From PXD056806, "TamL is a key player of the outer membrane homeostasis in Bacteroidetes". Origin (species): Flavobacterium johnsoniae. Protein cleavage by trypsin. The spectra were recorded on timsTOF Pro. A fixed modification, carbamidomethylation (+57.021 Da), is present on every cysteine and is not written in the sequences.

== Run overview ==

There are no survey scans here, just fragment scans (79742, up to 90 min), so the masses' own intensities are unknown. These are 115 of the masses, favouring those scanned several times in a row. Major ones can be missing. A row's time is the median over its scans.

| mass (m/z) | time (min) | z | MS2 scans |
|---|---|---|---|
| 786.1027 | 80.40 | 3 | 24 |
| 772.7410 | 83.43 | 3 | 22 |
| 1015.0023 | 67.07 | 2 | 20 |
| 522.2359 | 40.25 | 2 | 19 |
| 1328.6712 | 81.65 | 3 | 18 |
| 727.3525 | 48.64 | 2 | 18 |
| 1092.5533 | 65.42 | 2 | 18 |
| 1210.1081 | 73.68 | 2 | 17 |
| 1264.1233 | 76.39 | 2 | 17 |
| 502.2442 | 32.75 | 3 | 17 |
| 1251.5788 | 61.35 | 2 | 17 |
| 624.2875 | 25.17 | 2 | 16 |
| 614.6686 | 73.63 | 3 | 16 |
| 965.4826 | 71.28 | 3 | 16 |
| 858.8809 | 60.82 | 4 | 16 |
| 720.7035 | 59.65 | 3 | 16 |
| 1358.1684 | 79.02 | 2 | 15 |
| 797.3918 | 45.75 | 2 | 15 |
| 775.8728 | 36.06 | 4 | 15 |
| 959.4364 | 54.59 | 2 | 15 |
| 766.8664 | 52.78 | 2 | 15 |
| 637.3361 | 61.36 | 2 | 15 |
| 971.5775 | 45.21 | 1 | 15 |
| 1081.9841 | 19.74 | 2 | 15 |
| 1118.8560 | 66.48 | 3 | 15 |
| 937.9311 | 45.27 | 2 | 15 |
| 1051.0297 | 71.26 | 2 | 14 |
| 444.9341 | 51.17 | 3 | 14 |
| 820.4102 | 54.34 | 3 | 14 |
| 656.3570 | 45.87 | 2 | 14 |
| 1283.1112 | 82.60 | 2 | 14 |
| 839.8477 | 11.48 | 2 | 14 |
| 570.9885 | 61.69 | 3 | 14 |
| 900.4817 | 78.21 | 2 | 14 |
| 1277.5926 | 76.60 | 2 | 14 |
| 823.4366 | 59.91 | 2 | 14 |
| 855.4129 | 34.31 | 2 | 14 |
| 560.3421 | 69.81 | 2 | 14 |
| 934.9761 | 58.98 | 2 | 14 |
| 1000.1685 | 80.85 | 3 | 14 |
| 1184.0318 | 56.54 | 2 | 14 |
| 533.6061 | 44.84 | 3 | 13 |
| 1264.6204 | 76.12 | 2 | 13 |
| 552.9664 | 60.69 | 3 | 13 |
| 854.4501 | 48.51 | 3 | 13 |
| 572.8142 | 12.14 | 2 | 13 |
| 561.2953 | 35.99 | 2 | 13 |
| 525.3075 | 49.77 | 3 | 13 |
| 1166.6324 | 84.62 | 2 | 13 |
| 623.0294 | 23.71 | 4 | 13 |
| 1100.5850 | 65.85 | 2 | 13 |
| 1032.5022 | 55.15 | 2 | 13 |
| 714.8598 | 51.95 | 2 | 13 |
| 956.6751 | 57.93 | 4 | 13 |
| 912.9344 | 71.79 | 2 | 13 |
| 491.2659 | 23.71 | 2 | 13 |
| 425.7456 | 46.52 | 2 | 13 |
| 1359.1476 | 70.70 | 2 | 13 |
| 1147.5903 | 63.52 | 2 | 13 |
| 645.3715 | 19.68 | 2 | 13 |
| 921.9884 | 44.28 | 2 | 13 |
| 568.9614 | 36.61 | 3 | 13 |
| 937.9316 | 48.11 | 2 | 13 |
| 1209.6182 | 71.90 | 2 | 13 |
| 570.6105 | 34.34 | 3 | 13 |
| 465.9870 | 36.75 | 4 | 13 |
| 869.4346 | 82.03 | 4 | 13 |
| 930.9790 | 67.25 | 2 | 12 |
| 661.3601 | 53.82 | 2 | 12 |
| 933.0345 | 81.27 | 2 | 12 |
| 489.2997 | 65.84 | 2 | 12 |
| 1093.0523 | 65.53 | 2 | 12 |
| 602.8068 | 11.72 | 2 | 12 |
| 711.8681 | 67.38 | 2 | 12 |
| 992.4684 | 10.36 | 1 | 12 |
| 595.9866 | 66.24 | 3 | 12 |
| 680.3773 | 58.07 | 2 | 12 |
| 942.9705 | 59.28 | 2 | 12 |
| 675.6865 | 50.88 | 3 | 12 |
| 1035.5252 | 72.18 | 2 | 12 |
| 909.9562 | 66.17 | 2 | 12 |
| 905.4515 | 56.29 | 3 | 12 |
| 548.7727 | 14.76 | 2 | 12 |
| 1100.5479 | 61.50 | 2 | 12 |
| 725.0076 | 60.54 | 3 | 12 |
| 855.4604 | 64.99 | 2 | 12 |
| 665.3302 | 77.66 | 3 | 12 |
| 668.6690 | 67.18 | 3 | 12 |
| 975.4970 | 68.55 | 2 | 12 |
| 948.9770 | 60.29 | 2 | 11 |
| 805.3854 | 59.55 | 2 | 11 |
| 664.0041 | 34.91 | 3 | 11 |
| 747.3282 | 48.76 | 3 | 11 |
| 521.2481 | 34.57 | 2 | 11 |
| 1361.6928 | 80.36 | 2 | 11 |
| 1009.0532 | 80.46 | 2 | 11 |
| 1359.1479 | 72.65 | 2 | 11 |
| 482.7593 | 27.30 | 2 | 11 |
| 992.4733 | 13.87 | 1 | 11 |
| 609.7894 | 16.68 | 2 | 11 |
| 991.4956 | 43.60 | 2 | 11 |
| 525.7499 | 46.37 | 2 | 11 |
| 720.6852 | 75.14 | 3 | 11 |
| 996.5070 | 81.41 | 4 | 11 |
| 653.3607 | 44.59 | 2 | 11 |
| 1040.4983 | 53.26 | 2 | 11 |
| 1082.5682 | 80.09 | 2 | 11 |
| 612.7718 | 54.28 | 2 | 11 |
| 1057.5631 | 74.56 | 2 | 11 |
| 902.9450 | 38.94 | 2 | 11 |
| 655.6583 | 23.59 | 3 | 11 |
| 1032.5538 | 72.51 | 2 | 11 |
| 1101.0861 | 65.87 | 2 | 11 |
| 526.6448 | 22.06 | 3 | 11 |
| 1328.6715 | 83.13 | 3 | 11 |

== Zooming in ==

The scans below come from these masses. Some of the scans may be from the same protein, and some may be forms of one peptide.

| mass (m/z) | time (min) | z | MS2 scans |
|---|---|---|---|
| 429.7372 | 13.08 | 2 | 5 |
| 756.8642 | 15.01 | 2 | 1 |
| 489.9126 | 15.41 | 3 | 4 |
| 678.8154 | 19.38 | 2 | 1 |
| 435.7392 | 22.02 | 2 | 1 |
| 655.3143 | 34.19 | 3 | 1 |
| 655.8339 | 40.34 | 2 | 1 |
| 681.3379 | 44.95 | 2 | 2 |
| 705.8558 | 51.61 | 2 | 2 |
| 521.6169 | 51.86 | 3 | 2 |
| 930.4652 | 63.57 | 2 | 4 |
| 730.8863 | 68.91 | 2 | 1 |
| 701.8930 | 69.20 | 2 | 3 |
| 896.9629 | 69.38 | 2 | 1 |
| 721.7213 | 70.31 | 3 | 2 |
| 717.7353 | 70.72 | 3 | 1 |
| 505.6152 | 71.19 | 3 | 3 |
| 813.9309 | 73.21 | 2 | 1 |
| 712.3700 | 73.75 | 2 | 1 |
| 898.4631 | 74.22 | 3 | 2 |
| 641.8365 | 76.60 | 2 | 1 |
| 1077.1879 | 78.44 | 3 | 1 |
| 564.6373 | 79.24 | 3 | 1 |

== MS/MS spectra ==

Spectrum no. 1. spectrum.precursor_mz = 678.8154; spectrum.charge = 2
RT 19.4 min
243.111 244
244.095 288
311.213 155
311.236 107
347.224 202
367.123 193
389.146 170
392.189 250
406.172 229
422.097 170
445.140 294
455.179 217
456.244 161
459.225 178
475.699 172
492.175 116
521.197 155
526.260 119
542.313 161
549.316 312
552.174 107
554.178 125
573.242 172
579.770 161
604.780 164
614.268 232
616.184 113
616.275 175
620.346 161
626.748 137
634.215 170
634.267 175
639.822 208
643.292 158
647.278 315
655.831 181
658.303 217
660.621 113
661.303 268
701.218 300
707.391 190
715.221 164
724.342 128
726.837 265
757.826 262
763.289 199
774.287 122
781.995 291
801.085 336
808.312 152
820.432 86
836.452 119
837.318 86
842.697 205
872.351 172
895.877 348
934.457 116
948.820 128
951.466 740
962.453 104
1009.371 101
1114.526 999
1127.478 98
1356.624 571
Assignment: NQYDESATTSIK - 0.99
Annotated peaks: 243.111 b2, 347.224 y3, 389.146 b3-17, 406.172 b3, 521.197 b4, 549.316 y5, 707.391 y7, 808.312 b7, 836.452 y8, 951.466 y9, 1114.526 y10, 1356.624 precursor

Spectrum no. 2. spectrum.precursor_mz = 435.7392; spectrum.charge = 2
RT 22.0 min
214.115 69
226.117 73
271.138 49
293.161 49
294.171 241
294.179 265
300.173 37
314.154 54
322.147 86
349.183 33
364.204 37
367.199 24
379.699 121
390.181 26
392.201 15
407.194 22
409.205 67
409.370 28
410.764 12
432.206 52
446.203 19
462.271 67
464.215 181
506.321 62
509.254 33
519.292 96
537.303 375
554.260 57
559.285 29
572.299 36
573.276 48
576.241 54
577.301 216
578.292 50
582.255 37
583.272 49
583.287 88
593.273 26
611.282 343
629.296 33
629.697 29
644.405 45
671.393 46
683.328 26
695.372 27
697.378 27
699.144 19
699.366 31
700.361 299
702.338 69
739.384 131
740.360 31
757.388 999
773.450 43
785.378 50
Assignment: LGYKDFK - 0.99
Annotated peaks: 294.179 y2, 407.194 YKD internal, 409.205 y3, 462.271 b4, 464.215 GYKD internal, 519.292 y4-18, 537.303 y4, 554.260 YKDF internal, 559.285 b5-18, 577.301 b5, 683.328 y5-17, 700.361 y5, 739.384 y6-18, 740.360 y6-17, 757.388 y6

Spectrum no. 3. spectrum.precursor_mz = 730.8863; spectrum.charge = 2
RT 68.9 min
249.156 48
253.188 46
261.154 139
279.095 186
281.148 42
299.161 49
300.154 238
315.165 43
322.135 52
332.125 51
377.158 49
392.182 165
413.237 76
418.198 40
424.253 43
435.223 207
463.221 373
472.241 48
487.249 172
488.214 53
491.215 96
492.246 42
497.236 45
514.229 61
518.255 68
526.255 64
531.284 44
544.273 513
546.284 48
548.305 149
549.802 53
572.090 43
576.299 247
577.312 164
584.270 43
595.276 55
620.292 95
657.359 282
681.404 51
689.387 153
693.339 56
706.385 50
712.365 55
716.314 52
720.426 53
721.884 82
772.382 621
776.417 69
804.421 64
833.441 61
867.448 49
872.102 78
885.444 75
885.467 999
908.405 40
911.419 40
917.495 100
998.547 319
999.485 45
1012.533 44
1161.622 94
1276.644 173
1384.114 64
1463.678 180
Assignment: LADYIIDIGPEGGK - 0.99
Annotated peaks: 261.154 y3, 300.154 b3, 392.182 DYI internal, 435.223 a4, 463.221 b4, 487.249 y5, 526.255 y6-18, 544.273 y6, 548.305 a5, 576.299 b5, 657.359 y7, 689.387 b6, 721.884 precursor-18^2, 772.382 y8, 776.417 a7, 804.421 b7, 867.448 y9-18, 885.467 y9, 917.495 b8, 998.547 y10, 1161.622 y11, 1276.644 y12

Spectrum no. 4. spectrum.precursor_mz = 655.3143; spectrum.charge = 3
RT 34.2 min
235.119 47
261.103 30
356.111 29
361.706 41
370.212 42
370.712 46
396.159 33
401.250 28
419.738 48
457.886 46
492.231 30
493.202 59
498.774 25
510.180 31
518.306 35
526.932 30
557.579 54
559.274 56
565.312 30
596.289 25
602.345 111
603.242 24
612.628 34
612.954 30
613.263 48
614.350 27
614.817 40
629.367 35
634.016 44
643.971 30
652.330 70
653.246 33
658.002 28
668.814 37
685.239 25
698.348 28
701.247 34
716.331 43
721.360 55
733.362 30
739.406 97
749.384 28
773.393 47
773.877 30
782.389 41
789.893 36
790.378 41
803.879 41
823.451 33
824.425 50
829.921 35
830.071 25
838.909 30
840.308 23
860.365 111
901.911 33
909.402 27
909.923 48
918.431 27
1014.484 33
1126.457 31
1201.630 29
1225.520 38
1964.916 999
Assignment: GACPHCN(+0.98)GLGTVHEINVK - 0.65; or anything else - 0.35
Annotated peaks: 261.103 a3, 370.212 y6^2, 419.738 y7^2, 498.774 y9^2, 602.345 y5, 613.263 b12^2, 721.360 y13^2, 739.406 y6, 789.893 y14^2, 909.402 b17^2, 909.923 y16-17^2, 918.431 y16^2, 1126.457 b11, 1225.520 b12

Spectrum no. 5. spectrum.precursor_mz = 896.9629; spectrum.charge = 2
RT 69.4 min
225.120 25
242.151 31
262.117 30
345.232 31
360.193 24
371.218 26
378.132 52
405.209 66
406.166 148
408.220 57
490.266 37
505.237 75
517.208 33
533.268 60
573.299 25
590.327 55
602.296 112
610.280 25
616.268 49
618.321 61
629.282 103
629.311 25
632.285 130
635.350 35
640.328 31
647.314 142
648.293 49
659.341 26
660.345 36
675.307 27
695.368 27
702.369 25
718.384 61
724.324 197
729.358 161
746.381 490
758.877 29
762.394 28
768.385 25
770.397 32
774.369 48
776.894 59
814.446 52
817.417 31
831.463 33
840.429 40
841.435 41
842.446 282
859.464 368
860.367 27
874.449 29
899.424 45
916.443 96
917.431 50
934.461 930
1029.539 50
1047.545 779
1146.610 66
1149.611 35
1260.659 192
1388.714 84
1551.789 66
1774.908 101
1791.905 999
Assignment: IQYQNVLPINSDFNK - 0.99
Annotated peaks: 225.120 b2-17, 242.151 b2, 262.117 FN internal, 405.209 b3, 408.220 y3, 505.237 y4-18, 533.268 b4, 610.280 y5, 629.311 b5-18, 647.314 b5, 718.384 a6, 724.324 y6, 729.358 b6-17, 746.381 b6, 840.429 y14^2, 842.446 b7-17, 859.464 b7, 916.443 y8-18, 917.431 y8-17, 934.461 y8, 1029.539 y9-18, 1047.545 y9, 1146.610 y10, 1260.659 y11, 1388.714 y12, 1551.789 y13

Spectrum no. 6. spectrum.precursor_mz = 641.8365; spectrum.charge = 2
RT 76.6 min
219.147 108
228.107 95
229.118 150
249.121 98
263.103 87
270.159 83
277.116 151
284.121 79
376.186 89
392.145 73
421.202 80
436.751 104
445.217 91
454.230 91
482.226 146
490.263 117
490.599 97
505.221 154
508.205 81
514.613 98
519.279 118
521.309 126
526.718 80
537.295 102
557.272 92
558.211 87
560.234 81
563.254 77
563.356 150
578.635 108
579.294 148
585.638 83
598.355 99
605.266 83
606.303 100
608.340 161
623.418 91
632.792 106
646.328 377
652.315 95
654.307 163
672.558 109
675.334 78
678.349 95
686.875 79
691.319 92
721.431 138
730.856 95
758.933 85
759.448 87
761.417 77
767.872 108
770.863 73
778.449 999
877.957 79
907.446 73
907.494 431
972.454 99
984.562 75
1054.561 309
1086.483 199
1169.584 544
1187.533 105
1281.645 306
Assignment: IDFEGISNFIK - 0.99
Annotated peaks: 229.118 b2, 376.186 b3, 392.145 DFE internal, 521.309 y4, 608.340 y5, 675.334 b6, 721.431 y6, 761.417 y7-17, 778.449 y7, 907.494 y8, 1054.561 y9, 1169.584 y10

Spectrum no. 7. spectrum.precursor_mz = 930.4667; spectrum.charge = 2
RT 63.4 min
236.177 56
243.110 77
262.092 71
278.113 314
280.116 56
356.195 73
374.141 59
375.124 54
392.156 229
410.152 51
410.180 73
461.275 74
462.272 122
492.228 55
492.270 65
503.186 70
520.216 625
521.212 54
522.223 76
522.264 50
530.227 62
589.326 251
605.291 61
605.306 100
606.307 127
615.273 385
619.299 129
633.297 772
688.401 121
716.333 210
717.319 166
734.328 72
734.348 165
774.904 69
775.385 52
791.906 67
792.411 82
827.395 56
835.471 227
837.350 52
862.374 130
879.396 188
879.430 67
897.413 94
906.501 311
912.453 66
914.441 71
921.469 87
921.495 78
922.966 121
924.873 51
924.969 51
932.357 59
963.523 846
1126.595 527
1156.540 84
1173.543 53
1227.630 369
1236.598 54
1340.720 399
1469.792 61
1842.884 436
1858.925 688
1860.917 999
Assignment: NYNQITYGAFVQNTVK - 0.99
Annotated peaks: 243.110 NQ internal, 278.113 b2, 356.195 NQI internal, 374.141 b3-18, 375.124 b3-17, 392.156 b3, 461.275 y4, 503.186 b4-17, 520.216 b4, 589.326 y5, 605.306 y11-18^2, 633.297 b5, 688.401 y6, 716.333 b6-18, 717.319 b6-17, 734.348 b6, 791.906 y14^2, 792.411 y14^2 13C, 835.471 y7, 879.396 b7-18, 897.413 b7, 906.501 y8, 921.469 precursor-18^2, 963.523 y9, 1126.595 y10, 1227.630 y11, 1340.720 y12

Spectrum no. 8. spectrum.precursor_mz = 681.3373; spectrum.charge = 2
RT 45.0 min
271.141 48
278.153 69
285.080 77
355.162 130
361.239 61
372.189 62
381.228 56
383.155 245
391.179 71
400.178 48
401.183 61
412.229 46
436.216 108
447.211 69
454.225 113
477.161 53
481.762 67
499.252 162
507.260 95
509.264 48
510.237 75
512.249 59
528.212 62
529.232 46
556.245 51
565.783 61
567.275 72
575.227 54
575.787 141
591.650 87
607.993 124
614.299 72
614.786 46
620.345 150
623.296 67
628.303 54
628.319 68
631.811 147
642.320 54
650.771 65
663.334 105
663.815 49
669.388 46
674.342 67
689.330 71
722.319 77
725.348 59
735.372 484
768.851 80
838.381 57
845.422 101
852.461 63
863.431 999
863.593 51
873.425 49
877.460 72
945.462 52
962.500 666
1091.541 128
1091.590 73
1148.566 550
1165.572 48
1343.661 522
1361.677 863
Assignment: VNGEVQDLTAGMK - 0.99
Annotated peaks: 271.141 b3, 278.153 y2, 383.155 b4-17, 499.252 b5, 507.260 y5, 565.783 y11-18^2, 620.345 y6, 623.296 y12-17^2, 631.811 y12^2, 735.372 y7, 845.422 y8-18, 863.431 y8, 962.500 y9, 1091.541 y10, 1148.566 y11, 1361.677 precursor

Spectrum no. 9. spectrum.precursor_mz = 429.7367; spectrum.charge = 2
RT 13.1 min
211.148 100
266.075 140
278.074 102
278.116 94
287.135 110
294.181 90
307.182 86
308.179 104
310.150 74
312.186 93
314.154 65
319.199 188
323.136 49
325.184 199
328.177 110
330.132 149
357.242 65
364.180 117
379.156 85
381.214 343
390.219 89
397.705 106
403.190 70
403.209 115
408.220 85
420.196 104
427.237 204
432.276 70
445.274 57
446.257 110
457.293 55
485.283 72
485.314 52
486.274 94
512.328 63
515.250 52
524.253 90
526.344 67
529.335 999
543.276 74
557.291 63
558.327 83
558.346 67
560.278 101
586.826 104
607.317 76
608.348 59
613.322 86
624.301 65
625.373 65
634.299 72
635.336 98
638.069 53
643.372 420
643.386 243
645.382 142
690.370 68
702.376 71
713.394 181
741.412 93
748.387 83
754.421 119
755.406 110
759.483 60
Assignment: SQNPLTAK - 0.99
Annotated peaks: 319.199 y3, 432.276 y4, 529.335 y5, 624.301 b6-17, 625.373 y6-18, 643.372 y6, 754.421 y7-17

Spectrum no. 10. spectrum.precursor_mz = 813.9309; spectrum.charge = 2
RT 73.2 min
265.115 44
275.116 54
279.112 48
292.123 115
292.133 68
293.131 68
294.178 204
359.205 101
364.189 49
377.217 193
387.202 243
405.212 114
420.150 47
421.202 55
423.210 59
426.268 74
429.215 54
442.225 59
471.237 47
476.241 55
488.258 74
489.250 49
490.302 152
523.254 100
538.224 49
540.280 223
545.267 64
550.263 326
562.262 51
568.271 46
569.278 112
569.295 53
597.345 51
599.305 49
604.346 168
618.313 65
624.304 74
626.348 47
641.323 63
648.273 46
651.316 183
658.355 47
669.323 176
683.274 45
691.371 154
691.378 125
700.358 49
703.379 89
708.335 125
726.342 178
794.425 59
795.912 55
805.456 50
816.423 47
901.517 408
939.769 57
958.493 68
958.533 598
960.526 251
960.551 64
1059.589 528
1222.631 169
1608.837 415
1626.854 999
Assignment: FGSIYTGPISNPVFK - 0.99
Annotated peaks: 292.133 b3, 294.178 y2, 364.189 SIY internal, 377.217 a4, 387.202 b4-18, 405.212 b4, 490.302 y4, 540.280 a5, 550.263 b5-18, 568.271 b5, 604.346 y5, 651.316 b6-18, 669.323 b6, 691.378 y6, 703.379 y13-17^2, 708.335 b7-18, 726.342 b7, 901.517 y8, 958.533 y9, 1059.589 y10, 1222.631 y11, 1626.854 precursor

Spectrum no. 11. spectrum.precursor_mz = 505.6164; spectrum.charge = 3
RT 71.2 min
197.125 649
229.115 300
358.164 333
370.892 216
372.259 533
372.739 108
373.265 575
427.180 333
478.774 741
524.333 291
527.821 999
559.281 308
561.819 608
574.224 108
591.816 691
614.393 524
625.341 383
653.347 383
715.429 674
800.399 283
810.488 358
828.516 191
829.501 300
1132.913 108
Assignment: ESLDEILTEIPKK - 0.90
Annotated peaks: 372.259 y3, 427.180 b4-18, 574.224 b5, 614.393 y5, 715.429 y6, 800.399 b7, 828.516 y7

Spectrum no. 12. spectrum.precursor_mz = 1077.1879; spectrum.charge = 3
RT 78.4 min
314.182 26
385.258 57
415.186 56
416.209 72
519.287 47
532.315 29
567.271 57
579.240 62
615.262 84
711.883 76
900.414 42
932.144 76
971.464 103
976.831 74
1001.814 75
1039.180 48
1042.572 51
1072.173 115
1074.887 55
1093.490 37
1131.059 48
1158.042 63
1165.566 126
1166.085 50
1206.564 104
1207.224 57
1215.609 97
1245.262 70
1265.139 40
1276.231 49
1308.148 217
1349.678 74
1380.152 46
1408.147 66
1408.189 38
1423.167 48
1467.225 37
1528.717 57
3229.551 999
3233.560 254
Assignment: N(+0.98)GEIAEWVAGGNLYTDKFTENSQTAFPLR - 0.55; or anything else - 0.45
Annotated peaks: 385.258 y3, 415.186 b4, 532.315 y4, 615.262 b6, 900.414 b8, 971.464 b9, 976.831 y26^3, 1165.566 y21^2, 1308.148 y23^2, 1408.189 y25^2, 1423.167 b26^2, 3229.551 precursor

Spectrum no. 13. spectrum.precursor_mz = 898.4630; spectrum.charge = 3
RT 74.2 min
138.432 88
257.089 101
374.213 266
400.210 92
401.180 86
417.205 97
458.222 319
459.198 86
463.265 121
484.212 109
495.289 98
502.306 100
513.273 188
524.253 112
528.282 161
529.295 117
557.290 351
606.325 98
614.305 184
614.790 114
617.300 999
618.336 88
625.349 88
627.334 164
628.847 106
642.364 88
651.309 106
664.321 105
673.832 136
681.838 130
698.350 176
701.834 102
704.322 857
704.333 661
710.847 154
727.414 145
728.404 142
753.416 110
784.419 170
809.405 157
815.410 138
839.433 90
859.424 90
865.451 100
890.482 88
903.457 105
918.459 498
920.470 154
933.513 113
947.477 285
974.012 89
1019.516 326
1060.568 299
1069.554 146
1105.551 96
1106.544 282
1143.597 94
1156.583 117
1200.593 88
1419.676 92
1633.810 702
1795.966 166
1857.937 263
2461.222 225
Assignment: TIQDVGLGYITLGQQSTTLSGGEAQR - 0.99
Annotated peaks: 374.213 y3, 400.210 y8-18^2, 401.180 GQQS internal, 458.222 b4, 529.295 a5, 557.290 b5, 614.305 b6, 617.300 y6, 681.838 y13^2, 701.834 y14-17^2, 704.333 y7, 784.419 b8, 865.451 y17-17^2, 918.459 y9, 947.477 b9, 1019.516 y10, 1060.568 b10, 1106.544 y11, 1143.597 b11-18, 1419.676 y14, 1633.810 y16, 2461.222 y24-18

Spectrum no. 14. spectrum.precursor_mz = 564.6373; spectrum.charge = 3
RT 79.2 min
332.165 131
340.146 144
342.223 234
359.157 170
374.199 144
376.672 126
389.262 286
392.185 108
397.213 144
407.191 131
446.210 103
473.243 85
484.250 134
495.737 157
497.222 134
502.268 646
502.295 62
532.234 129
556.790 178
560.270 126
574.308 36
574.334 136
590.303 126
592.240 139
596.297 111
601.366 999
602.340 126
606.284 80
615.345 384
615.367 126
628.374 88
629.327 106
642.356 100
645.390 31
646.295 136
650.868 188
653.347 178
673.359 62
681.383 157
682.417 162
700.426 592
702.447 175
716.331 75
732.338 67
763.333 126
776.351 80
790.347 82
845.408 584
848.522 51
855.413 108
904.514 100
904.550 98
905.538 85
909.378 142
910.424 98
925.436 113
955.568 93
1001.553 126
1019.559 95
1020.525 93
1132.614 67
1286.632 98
Assignment: DIYAPLDGFVVNAGIK - 0.99
Annotated peaks: 392.185 b3, 502.295 y5, 560.270 b5, 601.366 y6, 615.345 y12^2, 629.327 PLDGFV internal, 642.356 y13-17^2, 650.868 y13^2, 673.359 b6, 700.426 y7, 845.408 b8, 904.514 y9, 1001.553 y10-18, 1019.559 y10, 1132.614 y11, 1286.632 b12-18

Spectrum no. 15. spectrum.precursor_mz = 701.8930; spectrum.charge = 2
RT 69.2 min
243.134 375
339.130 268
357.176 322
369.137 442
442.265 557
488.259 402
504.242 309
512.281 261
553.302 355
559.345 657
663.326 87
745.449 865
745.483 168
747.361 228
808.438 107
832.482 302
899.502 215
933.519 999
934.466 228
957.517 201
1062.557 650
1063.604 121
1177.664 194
Assignment: GGLIETSSVIEGLK - 0.90
Annotated peaks: 243.134 IE internal, 553.302 b6-18, 559.345 y5, 745.449 y7, 832.482 y8, 933.519 y9, 957.517 b10, 1062.557 y10

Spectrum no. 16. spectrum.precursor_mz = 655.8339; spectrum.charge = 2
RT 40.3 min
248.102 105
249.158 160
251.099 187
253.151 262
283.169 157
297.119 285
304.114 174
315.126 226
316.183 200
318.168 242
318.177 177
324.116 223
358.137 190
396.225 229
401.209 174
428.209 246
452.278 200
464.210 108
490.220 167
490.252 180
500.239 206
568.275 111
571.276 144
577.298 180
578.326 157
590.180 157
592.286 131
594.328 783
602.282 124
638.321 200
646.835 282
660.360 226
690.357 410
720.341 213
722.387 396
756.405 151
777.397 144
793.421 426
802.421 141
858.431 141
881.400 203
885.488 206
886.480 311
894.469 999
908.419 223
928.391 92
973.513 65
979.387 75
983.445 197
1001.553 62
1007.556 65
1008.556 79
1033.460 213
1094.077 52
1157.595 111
Assignment: SDTITAQYLNGK - 0.99
Annotated peaks: 304.114 b3, 318.177 y3, 500.239 b5-18, 571.276 b6-18, 577.298 y5-17, 594.328 y5, 646.835 precursor-18^2, 722.387 y6, 793.421 y7, 894.469 y8, 1007.556 y9, 1008.556 y9 13C

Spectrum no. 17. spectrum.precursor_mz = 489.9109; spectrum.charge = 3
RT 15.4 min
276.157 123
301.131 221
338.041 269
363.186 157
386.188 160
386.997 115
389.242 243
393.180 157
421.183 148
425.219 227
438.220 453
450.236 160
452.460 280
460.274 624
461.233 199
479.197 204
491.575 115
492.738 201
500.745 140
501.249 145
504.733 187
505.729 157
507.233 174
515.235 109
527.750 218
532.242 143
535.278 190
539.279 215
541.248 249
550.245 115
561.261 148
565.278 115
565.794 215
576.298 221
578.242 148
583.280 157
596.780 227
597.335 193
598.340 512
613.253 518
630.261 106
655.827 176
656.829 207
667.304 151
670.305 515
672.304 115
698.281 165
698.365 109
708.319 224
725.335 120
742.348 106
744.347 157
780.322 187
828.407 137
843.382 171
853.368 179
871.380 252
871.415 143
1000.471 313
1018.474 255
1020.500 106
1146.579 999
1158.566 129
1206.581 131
Assignment: SAYKEEYHALEK - 0.99
Annotated peaks: 276.157 y2, 389.242 y3, 450.236 b4, 460.274 y4, 500.745 y8-18^2, 501.249 y8-18^2 13C, 504.733 b8^2, 561.261 b5-18, 565.278 y9-17^2, 596.780 b10^2, 597.335 y5, 708.319 b6, 843.382 a7, 853.368 b7-18, 871.380 b7, 871.415 y7-18, 1000.471 y8-18, 1018.474 y8, 1146.579 y9

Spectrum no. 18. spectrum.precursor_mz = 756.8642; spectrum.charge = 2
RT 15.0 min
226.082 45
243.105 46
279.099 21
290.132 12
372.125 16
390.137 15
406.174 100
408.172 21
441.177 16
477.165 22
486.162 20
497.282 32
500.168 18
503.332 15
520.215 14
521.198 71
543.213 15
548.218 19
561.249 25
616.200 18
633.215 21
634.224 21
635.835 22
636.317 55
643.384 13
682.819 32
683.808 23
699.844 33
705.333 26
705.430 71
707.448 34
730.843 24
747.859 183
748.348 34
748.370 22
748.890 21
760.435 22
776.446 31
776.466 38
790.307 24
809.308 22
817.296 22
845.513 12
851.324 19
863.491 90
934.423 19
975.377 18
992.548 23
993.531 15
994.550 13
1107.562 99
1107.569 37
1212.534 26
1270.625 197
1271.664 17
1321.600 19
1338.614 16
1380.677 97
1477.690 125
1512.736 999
Against scan 1, this peptide measures about 156.10 Da heavier. Shared peaks include scan 1's b2, b3 and b4. Shifted by that mass: that scan's y3 to 503.332 (y4 here), y5 to 705.430 (y6 here), y7 to 863.491 (y8 here), y8 to 992.548 (y9 here), y9 to 1107.562 (y10 here).
Assignment: NQYDESATTSIKR - 0.99
Annotated peaks: 226.082 b2-17, 243.105 b2, 290.132 TTS internal, 406.174 b3, 503.332 y4, 521.198 b4, 633.215 b5-17, 699.844 y12^2, 705.430 y6, 747.859 precursor-18^2, 748.348 precursor-17^2, 776.466 y7, 790.307 b7-18, 863.491 y8, 992.548 y9, 1107.562 y10, 1270.625 y11, 1321.600 b12-17, 1338.614 b12, 1380.677 y12-18, 1512.736 precursor

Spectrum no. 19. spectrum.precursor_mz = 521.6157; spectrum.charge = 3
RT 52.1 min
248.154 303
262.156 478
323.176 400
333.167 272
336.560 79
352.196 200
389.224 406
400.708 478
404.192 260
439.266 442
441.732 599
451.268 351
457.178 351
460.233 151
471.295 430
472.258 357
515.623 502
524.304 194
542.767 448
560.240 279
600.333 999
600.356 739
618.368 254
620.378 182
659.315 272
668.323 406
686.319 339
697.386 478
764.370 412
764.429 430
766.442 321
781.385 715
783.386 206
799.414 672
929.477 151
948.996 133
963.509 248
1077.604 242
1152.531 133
Assignment: KGHYAELFQQITK - 0.90
Annotated peaks: 323.176 b3, 404.192 FQQ internal, 439.266 y7^2, 471.295 y4-18, 600.333 y5-17, 668.323 b6-18, 686.319 b6, 764.429 y6, 781.385 b7-18, 799.414 b7, 1077.604 y9

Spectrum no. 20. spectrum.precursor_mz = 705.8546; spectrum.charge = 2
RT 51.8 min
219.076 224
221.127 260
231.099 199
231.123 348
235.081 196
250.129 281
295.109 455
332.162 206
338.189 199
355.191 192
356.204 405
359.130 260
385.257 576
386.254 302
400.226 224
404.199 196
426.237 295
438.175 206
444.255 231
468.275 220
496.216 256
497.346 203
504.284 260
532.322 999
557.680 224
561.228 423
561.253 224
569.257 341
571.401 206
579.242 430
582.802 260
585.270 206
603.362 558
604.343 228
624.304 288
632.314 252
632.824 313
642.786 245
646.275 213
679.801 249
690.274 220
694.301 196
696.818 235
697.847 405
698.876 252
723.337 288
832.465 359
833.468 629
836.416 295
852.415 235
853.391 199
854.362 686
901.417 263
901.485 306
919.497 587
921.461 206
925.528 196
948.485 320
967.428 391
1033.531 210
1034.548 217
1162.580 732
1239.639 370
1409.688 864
Assignment: FTENSQTAFPLR - 0.99
Annotated peaks: 221.127 a2, 385.257 y3, 532.322 y4, 561.228 b5-18, 579.242 b5, 603.362 y5, 632.314 y11^2, 690.274 b6-17, 832.465 y7, 901.485 y8-18, 919.497 y8, 1033.531 y9, 1162.580 y10

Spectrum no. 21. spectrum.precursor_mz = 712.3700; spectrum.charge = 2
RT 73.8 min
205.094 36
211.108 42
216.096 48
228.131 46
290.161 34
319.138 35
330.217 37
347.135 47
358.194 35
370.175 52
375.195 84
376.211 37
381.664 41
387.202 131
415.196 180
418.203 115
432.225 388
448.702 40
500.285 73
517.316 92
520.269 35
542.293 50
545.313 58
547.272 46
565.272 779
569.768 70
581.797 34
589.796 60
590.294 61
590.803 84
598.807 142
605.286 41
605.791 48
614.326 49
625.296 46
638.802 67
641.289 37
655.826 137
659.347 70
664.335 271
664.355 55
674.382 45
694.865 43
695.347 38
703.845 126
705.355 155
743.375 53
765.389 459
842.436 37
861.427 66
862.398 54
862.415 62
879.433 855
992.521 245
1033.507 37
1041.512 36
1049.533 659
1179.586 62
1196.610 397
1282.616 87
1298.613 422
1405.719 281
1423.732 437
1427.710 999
Assignment: LNFGINTVFENR - 0.99
Annotated peaks: 211.108 b2-17, 216.096 NT internal, 228.131 b2, 319.138 NFG internal, 415.196 b4-17, 418.203 y3, 432.225 b4, 517.316 a5, 545.313 b5, 547.272 y4-18, 565.272 y4, 589.796 y10-18^2, 590.294 y10-17^2, 598.807 y10^2, 655.826 y11^2, 659.347 b6, 664.335 y5, 703.845 precursor-17^2, 743.375 b7-17, 765.389 y6, 842.436 b8-17, 861.427 y7-18, 862.398 y7-17, 879.433 y7, 992.521 y8, 1049.533 y9, 1179.586 y10-17, 1196.610 y10, 1423.732 precursor

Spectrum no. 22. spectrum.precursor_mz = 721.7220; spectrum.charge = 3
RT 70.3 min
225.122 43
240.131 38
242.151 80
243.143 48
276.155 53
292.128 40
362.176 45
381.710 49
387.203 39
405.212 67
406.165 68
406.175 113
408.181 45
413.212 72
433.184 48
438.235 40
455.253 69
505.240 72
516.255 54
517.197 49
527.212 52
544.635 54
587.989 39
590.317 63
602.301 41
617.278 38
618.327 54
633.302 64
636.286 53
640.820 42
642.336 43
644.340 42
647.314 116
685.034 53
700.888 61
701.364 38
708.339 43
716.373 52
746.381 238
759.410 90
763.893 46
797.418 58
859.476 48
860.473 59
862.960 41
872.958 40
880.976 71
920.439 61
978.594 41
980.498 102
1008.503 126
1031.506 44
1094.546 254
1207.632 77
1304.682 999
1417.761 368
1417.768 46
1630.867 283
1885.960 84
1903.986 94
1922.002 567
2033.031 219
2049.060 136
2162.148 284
Compared with scan 5, the neutral mass is about 370.23 Da heavier. Shared peaks include that scan's b2, b3, b5 and b6. Moved by the same mass: scan 5's y5 to 980.498 (y8 here), y6 to 1094.546 (y9 here), y8 to 1304.682 (y11 here), y9 to 1417.768 (y12 here), y11 to 1630.867 (y14 here).
Assignment: IQYQNVLPINSDFNKLEK - 0.99
Annotated peaks: 225.122 b2-17, 242.151 b2, 243.143 NK internal, 276.155 y2, 292.128 QY internal, 387.203 b3-18, 405.212 b3, 438.235 y7-18^2, 505.240 YQNV internal, 647.314 b5, 746.381 b6, 980.498 y8, 1094.546 y9, 1207.632 y10, 1304.682 y11, 1417.768 y12, 1630.867 y14, 1903.986 y16-18, 1922.002 y16, 2033.031 y17-17

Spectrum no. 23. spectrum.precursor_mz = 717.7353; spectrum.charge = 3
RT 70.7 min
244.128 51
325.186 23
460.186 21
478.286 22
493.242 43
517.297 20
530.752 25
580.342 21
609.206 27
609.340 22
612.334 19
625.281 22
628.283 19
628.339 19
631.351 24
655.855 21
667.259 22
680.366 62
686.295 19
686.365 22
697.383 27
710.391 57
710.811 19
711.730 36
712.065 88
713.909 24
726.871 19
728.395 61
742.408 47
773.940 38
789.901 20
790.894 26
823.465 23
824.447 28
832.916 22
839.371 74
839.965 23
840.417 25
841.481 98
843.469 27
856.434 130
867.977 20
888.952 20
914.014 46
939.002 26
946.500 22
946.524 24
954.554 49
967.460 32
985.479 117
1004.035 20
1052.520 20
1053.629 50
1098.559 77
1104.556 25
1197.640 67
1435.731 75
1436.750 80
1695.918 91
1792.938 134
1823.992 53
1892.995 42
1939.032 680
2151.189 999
Assignment: LVDKGNTILVIEHNMDVIK - 0.99
Annotated peaks: 244.128 DK internal, 460.186 NMDV internal, 493.242 y8^2, 609.340 b6-18, 655.855 y11^2, 710.391 b7-18, 711.730 precursor-18^3, 712.065 precursor-17^3, 728.395 b7, 773.940 b14^2, 823.465 b8-18, 824.447 b8-17, 841.481 b8, 856.434 y7, 946.500 b17^2, 954.554 b9, 967.460 y8-18, 985.479 y8, 1053.629 b10, 1098.559 y9, 1197.640 y10, 1695.918 y15, 1792.938 b16, 1823.992 y16, 1939.032 y17, 2151.189 precursor

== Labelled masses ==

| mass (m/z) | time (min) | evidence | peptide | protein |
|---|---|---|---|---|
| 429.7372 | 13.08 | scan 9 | SQNPLTAK | TonB-dependent receptor, plug (A5FFB9) |
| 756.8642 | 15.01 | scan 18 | NQYDESATTSIKR | UvrABC system protein A (A0A1M5UK94) |
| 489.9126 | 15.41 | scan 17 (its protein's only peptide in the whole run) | SAYKEEYHALEK | Transporter, SSS family (A0A1M5SIZ8) (rests on one peptide) |
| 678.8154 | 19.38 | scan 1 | NQYDESATTSIK | UvrABC system protein A (A0A1M5UK94) |
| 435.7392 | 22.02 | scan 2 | LGYKDFK | TonB-dependent receptor, plug (A5FFB9) |
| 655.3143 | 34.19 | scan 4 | GACPHCN(+0.98)GLGTVHEINVK (uncertain) | UvrABC system protein A (A0A1M5UK94), if the peptide is right |
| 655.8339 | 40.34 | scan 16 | SDTITAQYLNGK | UvrABC system protein A (A0A1M5UK94) |
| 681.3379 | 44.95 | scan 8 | VNGEVQDLTAGMK | UvrABC system protein A (A0A1M5UK94) |
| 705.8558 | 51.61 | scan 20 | FTENSQTAFPLR | TonB-dependent receptor, plug (A5FFB9) |
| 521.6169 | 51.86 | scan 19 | KGHYAELFQQITK | UvrABC system protein A (A0A1M5UK94) |
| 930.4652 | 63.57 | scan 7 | NYNQITYGAFVQNTVK | TonB-dependent receptor, plug (A5FFB9) |
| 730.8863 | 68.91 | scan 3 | LADYIIDIGPEGGK | UvrABC system protein A (A0A1M5UK94) |
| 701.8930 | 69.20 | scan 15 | GGLIETSSVIEGLK | D-lactate dehydrogenase (A0A1M5UAT3) |
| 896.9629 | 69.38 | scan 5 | IQYQNVLPINSDFNK | TonB-dependent receptor, plug (A5FFB9) |
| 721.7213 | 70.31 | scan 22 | IQYQNVLPINSDFNKLEK | TonB-dependent receptor, plug (A5FFB9) |
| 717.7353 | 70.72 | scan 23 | LVDKGNTILVIEHNMDVIK | UvrABC system protein A (A0A1M5UK94) |
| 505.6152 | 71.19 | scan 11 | ESLDEILTEIPKK | DEAD/DEAH box helicase domain protein (A5FFZ1) |
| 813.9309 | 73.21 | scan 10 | FGSIYTGPISNPVFK | TonB-dependent receptor, plug (A5FFB9) |
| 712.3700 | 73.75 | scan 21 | LNFGINTVFENR | TonB-dependent receptor, plug (A5FFB9) |
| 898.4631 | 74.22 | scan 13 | TIQDVGLGYITLGQQSTTLSGGEAQR | UvrABC system protein A (A0A1M5UK94) |
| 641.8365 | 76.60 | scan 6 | IDFEGISNFIK | UvrABC system protein A (A0A1M5UK94) |
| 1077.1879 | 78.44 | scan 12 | N(+0.98)GEIAEWVAGGNLYTDKFTENSQTAFPLR (uncertain) | TonB-dependent receptor, plug (A5FFB9), if the peptide is right |
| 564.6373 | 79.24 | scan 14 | DIYAPLDGFVVNAGIK | TonB-dependent receptor, plug (A5FFB9) |

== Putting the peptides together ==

- Scans 1, 3, 6, 8, 13, 16, 18, 19 and 23: 9 peptides of UvrABC system protein A (SAMN05444388_11426, A0A1M5UK94). These scans cover residues 163-175, 183-195, 375-398, 588-599, 814-839 and 880-912 of its 943 residues. Scan 4 may belong here too.
- Scans 2, 5, 7, 9, 10, 14, 20, 21 and 22: 9 peptides of TonB-dependent receptor, plug (Fjoh_3092, A5FFB9). These scans cover residues 316-327, 423-450, 510-527, 592-598, 617-624 and 693-723 of its 726 residues. Scan 12 may belong here too.